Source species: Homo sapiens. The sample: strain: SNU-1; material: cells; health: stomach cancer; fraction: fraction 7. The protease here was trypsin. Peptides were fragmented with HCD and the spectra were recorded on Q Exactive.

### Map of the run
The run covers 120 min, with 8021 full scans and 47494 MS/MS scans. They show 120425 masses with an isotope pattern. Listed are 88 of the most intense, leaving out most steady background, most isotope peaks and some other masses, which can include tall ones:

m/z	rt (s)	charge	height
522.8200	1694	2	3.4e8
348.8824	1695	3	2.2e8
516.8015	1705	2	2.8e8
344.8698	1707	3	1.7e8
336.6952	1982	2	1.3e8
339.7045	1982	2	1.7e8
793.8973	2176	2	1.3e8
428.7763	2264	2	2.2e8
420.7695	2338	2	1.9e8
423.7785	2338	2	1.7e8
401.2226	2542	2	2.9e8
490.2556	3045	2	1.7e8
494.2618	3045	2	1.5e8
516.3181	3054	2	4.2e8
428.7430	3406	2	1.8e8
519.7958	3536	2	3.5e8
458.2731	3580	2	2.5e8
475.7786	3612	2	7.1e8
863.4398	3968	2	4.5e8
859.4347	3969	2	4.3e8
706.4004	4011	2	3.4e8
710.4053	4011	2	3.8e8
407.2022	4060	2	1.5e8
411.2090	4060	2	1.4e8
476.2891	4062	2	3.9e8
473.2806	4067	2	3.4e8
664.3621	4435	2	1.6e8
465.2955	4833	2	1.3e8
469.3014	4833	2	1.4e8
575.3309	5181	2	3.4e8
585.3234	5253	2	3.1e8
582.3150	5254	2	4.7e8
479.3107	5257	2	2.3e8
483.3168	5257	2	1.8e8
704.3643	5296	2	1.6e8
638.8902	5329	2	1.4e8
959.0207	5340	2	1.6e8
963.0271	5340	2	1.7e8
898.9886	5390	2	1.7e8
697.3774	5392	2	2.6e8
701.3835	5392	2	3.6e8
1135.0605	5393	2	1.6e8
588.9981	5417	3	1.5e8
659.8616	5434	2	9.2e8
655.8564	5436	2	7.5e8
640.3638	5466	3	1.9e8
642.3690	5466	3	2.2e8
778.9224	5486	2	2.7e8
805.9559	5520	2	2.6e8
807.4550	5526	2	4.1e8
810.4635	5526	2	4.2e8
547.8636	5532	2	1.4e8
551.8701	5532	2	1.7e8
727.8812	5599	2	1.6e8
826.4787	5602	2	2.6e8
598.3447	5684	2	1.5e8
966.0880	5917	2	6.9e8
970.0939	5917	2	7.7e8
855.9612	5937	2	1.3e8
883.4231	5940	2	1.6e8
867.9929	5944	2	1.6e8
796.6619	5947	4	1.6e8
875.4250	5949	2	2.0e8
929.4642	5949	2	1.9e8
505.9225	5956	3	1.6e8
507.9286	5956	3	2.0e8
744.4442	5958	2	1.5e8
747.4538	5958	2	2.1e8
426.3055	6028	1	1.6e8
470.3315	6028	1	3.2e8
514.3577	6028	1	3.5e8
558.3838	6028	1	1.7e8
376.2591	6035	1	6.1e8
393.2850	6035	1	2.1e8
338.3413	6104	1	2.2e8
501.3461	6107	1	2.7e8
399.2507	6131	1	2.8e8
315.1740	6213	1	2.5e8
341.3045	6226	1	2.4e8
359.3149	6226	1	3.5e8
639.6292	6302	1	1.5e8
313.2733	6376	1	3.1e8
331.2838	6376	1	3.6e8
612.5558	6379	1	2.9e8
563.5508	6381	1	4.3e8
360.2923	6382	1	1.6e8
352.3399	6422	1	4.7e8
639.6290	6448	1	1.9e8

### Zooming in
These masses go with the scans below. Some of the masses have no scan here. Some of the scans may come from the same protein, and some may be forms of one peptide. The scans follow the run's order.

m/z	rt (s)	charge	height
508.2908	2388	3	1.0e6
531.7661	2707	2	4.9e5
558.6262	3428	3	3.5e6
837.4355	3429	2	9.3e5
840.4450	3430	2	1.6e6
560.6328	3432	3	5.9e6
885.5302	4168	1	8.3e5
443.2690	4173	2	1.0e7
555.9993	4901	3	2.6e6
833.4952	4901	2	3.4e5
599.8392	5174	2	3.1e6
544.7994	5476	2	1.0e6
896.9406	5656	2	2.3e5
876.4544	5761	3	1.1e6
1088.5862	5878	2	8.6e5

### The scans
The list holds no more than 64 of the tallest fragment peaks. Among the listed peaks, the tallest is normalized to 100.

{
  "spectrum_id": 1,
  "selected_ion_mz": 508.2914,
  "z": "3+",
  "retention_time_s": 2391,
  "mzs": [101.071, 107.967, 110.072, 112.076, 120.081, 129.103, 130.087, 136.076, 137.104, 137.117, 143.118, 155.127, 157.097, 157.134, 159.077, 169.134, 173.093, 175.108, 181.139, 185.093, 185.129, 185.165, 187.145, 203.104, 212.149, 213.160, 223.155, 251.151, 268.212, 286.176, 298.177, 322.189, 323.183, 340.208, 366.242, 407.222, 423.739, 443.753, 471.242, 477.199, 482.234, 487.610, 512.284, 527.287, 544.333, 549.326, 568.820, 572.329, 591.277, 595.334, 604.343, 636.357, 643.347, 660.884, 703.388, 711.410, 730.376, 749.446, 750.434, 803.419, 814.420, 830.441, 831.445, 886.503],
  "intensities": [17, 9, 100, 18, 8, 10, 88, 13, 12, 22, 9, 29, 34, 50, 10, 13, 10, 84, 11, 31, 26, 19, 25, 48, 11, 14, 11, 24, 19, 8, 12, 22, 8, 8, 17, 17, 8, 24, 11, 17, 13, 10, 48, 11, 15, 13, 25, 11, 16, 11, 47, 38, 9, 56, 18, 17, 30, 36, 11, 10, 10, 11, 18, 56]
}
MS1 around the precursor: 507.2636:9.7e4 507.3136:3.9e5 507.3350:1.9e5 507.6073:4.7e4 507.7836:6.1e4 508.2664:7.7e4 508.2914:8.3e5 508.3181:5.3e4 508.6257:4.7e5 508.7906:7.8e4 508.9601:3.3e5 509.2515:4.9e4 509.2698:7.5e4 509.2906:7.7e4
Peptide matches: {"TTLALHHLSSGHLK(+8)": "99%"}
Identified fragments:
155.127 → y1
268.212 → y2
549.326 → y5
636.357 → y6
749.446 → y7
886.503 → y8
443.753 → y8²⁺
512.284 → y9²⁺
568.820 → y10²⁺
604.343 → y11²⁺
660.884 → y12²⁺
711.410 → y13²⁺
203.104 → b2
137.117 → y1-H2O
595.334 → y11-H2O²⁺
185.093 → b2-H2O
298.177 → b3-H2O
175.108 → a2
157.134 → int LA-CO
185.129 → int LA
223.155 → int LH-CO
251.151 → int LH
286.176 → int TLA
322.189 → int ALH
110.072 → immonium H

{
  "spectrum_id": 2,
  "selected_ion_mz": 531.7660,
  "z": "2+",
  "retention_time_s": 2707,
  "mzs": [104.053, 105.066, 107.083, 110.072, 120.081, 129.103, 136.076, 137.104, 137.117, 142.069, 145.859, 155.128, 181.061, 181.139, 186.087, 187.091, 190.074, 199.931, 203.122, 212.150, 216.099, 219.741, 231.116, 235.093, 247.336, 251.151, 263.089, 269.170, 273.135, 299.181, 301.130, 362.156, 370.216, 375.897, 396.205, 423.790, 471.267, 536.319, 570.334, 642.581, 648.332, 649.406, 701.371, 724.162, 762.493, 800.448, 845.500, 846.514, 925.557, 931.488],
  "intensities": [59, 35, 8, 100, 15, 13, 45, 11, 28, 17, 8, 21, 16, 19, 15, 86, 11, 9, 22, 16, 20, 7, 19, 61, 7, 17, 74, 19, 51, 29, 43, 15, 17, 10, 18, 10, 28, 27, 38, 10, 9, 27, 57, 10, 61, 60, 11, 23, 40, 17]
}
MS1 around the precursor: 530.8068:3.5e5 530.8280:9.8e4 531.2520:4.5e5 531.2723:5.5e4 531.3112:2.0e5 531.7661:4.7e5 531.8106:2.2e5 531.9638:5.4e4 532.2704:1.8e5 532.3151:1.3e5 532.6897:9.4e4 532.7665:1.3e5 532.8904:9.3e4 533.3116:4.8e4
Peptide matches: {"MMVMVTASGK(+8)": "99%"}
Identified fragments:
155.128 → y1
212.150 → y2
299.181 → y3
370.216 → y4
471.267 → y5
570.334 → y6
701.371 → y7
800.448 → y8
931.488 → y9
263.089 → b2
362.156 → b3
137.117 → y1-H2O
235.093 → a2
216.099 → int ASG
104.053 → immonium M

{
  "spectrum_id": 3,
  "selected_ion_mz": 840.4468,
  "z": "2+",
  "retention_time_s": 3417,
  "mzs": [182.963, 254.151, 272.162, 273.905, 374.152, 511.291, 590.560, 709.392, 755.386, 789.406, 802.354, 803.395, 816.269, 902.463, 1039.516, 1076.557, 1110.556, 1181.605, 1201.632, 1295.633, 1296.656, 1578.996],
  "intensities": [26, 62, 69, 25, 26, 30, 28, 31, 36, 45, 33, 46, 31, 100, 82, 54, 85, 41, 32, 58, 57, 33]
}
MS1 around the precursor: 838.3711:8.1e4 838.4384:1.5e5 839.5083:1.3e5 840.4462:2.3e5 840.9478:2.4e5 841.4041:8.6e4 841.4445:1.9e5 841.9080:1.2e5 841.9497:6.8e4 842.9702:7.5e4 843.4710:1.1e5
Peptide matches: {"GITINAAHVEYSTAAR(+6)": "99%"}
Identified fragments:
511.291 → y5
803.395 → y7
902.463 → y8
1039.516 → y9
1110.556 → y10
1181.605 → y11
1295.633 → y12
755.386 → y14²⁺
272.162 → b3
254.151 → b3-H2O

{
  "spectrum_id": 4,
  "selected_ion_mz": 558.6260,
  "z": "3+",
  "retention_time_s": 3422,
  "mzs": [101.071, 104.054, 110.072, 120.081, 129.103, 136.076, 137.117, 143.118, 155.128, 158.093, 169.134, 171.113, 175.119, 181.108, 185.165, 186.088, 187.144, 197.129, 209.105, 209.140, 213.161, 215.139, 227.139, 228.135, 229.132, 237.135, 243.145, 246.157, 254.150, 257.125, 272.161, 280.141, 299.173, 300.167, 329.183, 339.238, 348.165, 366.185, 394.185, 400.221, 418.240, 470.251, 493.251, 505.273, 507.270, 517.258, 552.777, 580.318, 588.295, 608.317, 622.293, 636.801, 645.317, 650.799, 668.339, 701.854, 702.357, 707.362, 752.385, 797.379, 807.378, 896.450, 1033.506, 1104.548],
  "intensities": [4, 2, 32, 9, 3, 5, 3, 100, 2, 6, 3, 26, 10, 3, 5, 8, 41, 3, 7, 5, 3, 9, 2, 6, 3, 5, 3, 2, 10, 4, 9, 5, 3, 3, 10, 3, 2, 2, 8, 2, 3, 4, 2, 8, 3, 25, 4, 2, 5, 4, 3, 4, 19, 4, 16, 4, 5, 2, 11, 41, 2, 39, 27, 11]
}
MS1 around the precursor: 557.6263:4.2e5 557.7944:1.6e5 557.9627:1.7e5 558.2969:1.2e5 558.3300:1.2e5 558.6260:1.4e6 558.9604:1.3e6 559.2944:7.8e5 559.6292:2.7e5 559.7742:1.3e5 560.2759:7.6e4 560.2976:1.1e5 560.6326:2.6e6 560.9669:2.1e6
Relative to scan 3, the neutral mass is about 6.02 Da lighter. Shared peaks include that scan's b3. Moved by the same mass: that scan's y5 to 505.273, y7 to 797.379, y8 to 896.450, y9 to 1033.506, y10 to 1104.548.
Peptide matches: {"GITINAAHVEYSTAAR": "99%"}
Identified fragments:
175.119 → y1
246.157 → y2
418.240 → y4
505.273 → y5
668.339 → y6
797.379 → y7
896.450 → y8
1033.506 → y9
517.258 → y9²⁺
1104.548 → y10
552.777 → y10²⁺
588.295 → y11²⁺
645.317 → y12²⁺
701.854 → y13²⁺
752.385 → y14²⁺
171.113 → b2
272.161 → b3
158.093 → y1-NH3
229.132 → y2-NH3
300.167 → y3-NH3
636.801 → y12-NH3²⁺
254.150 → b3-H2O
143.118 → a2
181.108 → int AH-CO
186.088 → int NA
187.144 → int IT-CO
197.129 → int IT-H2O
209.105 → int AH
209.140 → int HV-CO
215.139 → int IT
228.135 → int IN
237.135 → int HV
257.125 → int NAA
280.141 → int AAH
299.173 → int INA
329.183 → int TIN
394.185 → int NAAH
400.221 → int TINA
110.072 → immonium H
136.076 → immonium Y
702.357 → y13²⁺ iso1

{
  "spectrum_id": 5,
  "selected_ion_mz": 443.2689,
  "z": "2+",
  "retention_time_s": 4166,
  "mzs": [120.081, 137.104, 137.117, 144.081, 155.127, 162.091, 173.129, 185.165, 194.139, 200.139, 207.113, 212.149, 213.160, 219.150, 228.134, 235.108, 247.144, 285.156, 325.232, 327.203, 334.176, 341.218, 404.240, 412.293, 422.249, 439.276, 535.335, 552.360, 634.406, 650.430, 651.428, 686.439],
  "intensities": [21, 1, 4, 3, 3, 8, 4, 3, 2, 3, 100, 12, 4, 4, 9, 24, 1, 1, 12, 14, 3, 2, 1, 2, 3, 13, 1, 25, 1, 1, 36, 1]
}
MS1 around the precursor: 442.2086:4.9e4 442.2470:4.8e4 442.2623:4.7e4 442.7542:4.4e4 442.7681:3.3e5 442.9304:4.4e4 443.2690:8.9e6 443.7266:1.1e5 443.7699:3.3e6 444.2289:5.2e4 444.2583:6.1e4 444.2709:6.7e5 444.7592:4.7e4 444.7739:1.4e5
Peptide matches: {"SFVLNLGK(+8)": "99%"}
Identified fragments:
155.127 → y1
212.149 → y2
325.232 → y3
439.276 → y4
552.360 → y5
651.428 → y6
235.108 → b2
334.176 → b3
137.117 → y1-H2O
194.139 → y2-H2O
422.249 → y4-NH3
535.335 → y5-NH3
634.406 → y6-NH3
207.113 → a2
185.165 → int VL-CO
200.139 → int LN-CO
213.160 → int VL
219.150 → int FV-CO
228.134 → int LN
247.144 → int FV
285.156 → int NLG
327.203 → int VLN
341.218 → int LNL
120.081 → immonium F

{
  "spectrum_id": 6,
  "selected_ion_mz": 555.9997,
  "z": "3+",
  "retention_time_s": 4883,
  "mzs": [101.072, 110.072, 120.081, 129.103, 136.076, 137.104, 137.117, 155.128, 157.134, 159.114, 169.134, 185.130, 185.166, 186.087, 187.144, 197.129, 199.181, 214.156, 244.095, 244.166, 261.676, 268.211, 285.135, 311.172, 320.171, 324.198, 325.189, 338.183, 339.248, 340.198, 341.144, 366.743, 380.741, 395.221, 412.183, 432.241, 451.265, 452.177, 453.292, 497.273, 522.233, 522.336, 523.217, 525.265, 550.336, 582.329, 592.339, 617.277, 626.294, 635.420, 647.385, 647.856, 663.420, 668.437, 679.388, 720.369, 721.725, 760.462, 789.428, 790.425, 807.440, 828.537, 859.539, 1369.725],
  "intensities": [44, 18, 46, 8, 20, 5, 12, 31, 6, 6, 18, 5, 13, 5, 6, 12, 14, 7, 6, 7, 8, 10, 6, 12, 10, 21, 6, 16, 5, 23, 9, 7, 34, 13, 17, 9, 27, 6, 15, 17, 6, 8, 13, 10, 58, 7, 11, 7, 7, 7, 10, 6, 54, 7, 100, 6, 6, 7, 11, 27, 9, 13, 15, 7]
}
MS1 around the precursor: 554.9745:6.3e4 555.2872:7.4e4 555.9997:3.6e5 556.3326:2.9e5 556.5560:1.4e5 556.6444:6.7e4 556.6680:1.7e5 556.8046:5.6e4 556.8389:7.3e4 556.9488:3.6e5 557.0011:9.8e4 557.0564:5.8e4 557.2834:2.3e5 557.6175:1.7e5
Peptide matches: {"ISHLVLPVQPENALK(+8)": "99%"}
Identified fragments:
155.128 → y1
268.211 → y2
339.248 → y3
453.292 → y4
582.329 → y5
679.388 → y6
340.198 → y6²⁺
807.440 → y7
338.183 → b3
451.265 → b4
550.336 → b5
663.420 → b6
380.741 → b7²⁺
859.539 → b8
137.117 → y1-H2O
789.428 → y7-H2O
790.425 → y7-NH3
395.221 → y7-H2O²⁺
320.171 → b3-H2O
635.420 → a6
157.134 → int AL-CO
169.134 → int PV-CO
185.130 → int AL
186.087 → int NA
197.129 → int PV
244.095 → int EN
325.189 → int PVQ
341.144 → int PEN
412.183 → int PENA
525.265 → int PENAL
101.072 → immonium Q
110.072 → immonium H

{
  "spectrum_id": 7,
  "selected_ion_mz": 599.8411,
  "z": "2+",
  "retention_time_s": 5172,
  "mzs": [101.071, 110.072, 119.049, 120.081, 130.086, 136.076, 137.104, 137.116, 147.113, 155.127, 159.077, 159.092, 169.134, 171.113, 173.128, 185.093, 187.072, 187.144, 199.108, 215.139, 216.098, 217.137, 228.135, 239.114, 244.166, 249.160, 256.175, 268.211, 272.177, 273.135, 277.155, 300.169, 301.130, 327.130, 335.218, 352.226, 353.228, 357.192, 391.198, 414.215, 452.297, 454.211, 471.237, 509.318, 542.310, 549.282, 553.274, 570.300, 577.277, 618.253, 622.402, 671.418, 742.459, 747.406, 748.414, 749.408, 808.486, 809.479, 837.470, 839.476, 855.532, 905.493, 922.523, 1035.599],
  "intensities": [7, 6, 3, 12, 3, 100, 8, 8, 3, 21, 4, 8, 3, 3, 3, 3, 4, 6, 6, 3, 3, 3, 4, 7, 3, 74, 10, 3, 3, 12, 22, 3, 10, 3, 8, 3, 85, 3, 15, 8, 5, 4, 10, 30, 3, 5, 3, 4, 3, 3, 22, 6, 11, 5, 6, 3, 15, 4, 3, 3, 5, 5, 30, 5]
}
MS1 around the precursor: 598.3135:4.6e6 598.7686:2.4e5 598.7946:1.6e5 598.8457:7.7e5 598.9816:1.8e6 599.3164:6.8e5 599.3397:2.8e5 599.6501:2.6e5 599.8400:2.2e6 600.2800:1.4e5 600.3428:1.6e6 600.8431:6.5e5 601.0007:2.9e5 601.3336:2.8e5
Peptide matches: {"YLNWIGVPTK(+8)": "99%"}
Identified fragments:
155.127 → y1
256.175 → y2
353.228 → y3
452.297 → y4
509.318 → y5
622.402 → y6
808.486 → y7
922.523 → y8
277.155 → b2
391.198 → b3
577.277 → b4
137.116 → y1-H2O
335.218 → y3-H2O
905.493 → y8-NH3
249.160 → a2
549.282 → a4
171.113 → int IG
199.108 → int PT
228.135 → int LN
272.177 → int WI-CO
273.135 → int NW-CO
300.169 → int WI
301.130 → int NW
357.192 → int WIG
414.215 → int LNW
471.237 → int NWIG
136.076 → immonium Y
159.092 → immonium W

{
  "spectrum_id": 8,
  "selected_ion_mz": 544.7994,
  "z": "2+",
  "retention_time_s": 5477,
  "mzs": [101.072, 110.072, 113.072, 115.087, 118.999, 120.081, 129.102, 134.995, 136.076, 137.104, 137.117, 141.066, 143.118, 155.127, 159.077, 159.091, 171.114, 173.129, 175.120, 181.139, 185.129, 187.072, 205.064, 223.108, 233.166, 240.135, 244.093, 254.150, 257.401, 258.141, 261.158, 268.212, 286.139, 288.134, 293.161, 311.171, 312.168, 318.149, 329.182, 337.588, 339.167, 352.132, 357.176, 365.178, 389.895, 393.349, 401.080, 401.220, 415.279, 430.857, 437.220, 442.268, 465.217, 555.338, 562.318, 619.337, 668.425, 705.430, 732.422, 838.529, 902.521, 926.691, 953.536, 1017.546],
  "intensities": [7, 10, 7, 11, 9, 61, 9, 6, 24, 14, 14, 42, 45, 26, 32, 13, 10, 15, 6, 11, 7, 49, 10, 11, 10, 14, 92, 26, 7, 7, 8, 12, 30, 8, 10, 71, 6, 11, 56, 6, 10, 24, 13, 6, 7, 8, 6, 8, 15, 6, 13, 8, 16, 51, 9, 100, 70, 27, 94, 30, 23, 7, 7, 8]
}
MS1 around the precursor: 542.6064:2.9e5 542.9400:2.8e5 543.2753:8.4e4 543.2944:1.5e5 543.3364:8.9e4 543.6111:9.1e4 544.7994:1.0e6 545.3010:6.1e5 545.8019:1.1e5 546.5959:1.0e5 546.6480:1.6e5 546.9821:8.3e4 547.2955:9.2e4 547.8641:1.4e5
Peptide matches: {"ADGLLGM(ox)FLK(+8)": "99%"}
Identified fragments:
155.127 → y1
268.212 → y2
415.279 → y3
562.318 → y4
619.337 → y5
732.422 → y6
902.521 → y8
1017.546 → y9
187.072 → b2
244.093 → b3
357.176 → b4
137.117 → y1-H2O
555.338 → y5-CH4SO
668.425 → y6-CH4SO
838.529 → y8-CH4SO
339.167 → b4-H2O
159.077 → a2
329.182 → a4
286.139 → int DGL
318.149 → int LGM(ox)
352.132 → int GM(ox)F
465.217 → int LGM(ox)F
120.081 → immonium F

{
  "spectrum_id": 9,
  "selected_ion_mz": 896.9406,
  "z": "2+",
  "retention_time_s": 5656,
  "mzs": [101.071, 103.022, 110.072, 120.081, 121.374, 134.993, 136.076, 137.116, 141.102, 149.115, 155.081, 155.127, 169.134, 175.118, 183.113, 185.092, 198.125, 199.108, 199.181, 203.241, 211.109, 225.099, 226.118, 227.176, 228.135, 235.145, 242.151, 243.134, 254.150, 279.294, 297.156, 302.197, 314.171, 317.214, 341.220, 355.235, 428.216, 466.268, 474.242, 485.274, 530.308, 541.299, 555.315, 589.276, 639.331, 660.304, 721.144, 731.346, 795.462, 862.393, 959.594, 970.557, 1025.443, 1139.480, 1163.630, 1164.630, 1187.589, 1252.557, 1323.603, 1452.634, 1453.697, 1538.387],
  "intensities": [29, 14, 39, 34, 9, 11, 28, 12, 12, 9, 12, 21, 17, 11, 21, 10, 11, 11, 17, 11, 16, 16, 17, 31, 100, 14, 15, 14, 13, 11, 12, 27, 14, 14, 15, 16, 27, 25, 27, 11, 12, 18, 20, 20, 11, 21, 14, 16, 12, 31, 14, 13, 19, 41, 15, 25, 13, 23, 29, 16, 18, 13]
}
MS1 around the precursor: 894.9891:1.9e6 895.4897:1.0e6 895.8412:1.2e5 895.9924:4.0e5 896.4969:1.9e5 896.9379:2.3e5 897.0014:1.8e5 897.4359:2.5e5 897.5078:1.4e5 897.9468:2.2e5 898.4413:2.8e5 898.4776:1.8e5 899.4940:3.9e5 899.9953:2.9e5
Peptide matches: {"LNLEAINYMAADGDFK(+8)": "99%"}
Identified fragments:
155.127 → y1
302.197 → y2
474.242 → y4
589.276 → y5
660.304 → y6
731.346 → y7
862.393 → y8
1025.443 → y9
1139.480 → y10
1252.557 → y11
1323.603 → y12
1452.634 → y13
228.135 → b2
341.220 → b3
541.299 → b5
137.116 → y1-H2O
211.109 → b2-NH3
1187.589 → b11-NH3
243.134 → int LE
314.171 → int LEA
428.216 → int NLEA
120.081 → immonium F
136.076 → immonium Y

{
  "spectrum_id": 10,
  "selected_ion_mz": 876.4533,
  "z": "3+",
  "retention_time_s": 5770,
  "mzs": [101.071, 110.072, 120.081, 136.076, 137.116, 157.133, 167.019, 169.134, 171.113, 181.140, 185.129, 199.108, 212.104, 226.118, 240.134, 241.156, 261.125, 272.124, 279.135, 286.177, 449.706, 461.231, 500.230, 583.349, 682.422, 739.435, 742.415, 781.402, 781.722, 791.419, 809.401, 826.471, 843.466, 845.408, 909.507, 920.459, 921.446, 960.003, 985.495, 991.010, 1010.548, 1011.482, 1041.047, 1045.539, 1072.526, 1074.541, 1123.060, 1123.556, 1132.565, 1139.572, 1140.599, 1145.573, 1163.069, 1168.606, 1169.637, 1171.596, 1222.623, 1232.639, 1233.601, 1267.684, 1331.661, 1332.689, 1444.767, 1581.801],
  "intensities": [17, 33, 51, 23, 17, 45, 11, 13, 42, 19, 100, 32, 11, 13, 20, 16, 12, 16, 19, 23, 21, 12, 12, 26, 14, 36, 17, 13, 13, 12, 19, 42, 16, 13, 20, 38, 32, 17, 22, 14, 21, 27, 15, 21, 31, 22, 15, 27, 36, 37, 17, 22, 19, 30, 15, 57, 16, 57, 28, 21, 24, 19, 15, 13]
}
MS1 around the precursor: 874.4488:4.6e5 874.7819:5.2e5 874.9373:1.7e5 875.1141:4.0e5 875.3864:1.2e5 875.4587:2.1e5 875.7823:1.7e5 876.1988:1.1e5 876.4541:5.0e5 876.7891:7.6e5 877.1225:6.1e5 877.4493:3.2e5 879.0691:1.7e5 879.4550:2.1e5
Peptide matches: {"LATPTYGDLNHLVSATM(ox)SGVTTSLR(+6)": "99%"}
Identified fragments:
181.140 → y1
583.349 → y5
682.422 → y6
739.435 → y7
826.471 → y8
1074.541 → y10
1145.573 → y11
1232.639 → y12
1444.767 → y14
791.419 → y15²⁺
991.010 → y19²⁺
1072.526 → y20²⁺
1123.060 → y21²⁺
1171.596 → y22²⁺
185.129 → b2
286.177 → b3
909.507 → y9-CH4SO
1010.548 → y10-CH4SO
1267.684 → y13-CH4SO
1163.069 → y22-NH3²⁺
157.133 → a2
171.113 → int TP-CO
199.108 → int TP
110.072 → immonium H
136.076 → immonium Y
1123.556 → y21²⁺ iso1

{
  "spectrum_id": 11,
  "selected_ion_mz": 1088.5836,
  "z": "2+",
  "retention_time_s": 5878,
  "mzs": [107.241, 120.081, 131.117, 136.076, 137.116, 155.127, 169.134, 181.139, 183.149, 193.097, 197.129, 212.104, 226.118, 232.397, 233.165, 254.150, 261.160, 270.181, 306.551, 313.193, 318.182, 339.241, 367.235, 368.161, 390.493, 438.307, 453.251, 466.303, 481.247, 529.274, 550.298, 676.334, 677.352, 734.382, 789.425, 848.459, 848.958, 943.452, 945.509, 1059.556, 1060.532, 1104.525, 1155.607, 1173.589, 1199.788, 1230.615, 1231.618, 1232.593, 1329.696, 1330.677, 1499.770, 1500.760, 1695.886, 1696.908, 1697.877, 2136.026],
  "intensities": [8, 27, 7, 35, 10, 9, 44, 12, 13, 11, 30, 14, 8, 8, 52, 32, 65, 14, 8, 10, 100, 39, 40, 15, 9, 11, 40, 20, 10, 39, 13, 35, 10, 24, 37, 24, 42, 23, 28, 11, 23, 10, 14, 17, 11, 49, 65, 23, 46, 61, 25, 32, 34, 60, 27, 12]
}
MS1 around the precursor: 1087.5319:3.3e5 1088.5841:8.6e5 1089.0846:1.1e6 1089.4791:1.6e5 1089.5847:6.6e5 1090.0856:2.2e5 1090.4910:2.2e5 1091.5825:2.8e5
Peptide matches: {"IFGYPVGIVGNNGVLFSESAK(+8)": "99%"}
Identified fragments:
155.127 → y1
313.193 → y3
529.274 → y5
676.334 → y6
789.425 → y7
945.509 → y9
1059.556 → y10
1173.589 → y11
1230.615 → y12
1329.696 → y13
1499.770 → y15
1695.886 → y17
848.459 → y17²⁺
261.160 → b2
318.182 → b3
481.247 → b4
734.382 → b7
137.116 → y1-H2O
1155.607 → y11-H2O
233.165 → a2
453.251 → a4
169.134 → int PV-CO
197.129 → int PV
254.150 → int PVG
270.181 → int VGI
367.235 → int PVGI
368.161 → int FGY
466.303 → int PVGIV
120.081 → immonium F
136.076 → immonium Y
848.958 → y17²⁺ iso1
1231.618 → y12 iso1

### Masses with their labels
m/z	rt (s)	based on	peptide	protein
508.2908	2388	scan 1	TTLALHHLSSGHLK(+8)	EMC1
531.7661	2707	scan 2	MMVMVTASGK(+8)	EMC1
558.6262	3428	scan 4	GITINAAHVEYSTAAR	TUFM
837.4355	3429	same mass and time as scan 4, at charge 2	GITINAAHVEYSTAAR	TUFM
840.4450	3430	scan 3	GITINAAHVEYSTAAR(+6)	TUFM
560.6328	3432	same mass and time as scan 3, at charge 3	GITINAAHVEYSTAAR(+6)	TUFM
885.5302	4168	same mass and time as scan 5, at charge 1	SFVLNLGK(+8)	LGALS1
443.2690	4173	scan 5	SFVLNLGK(+8)	LGALS1
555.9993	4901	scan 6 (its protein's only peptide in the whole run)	ISHLVLPVQPENALK(+8)	TOR1AIP1 (rests on one peptide)
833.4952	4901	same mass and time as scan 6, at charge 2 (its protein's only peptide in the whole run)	ISHLVLPVQPENALK(+8)	TOR1AIP1 (rests on one peptide)
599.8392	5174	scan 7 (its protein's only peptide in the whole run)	YLNWIGVPTK(+8)	PFKFB2 (or a close relative) (rests on one peptide)
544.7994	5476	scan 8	ADGLLGM(ox)FLK(+8)	EMC1
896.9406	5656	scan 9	LNLEAINYMAADGDFK(+8)	LGALS1
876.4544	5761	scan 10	LATPTYGDLNHLVSATM(ox)SGVTTSLR(+6)	TUBB3
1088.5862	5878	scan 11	IFGYPVGIVGNNGVLFSESAK(+8)	MCCC2

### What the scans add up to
- Scans 1, 2 and 8: 3 peptides of ER membrane protein complex subunit 1 (EMC1, Q8N766). These scans cover residues 149-162, 477-486 and 535-544 of its 993 residues.
- Scans 5 and 9: 2 peptides of Galectin-1 (LGALS1, P09382). These scans cover residues 30-37 and 113-128 of its 135 residues.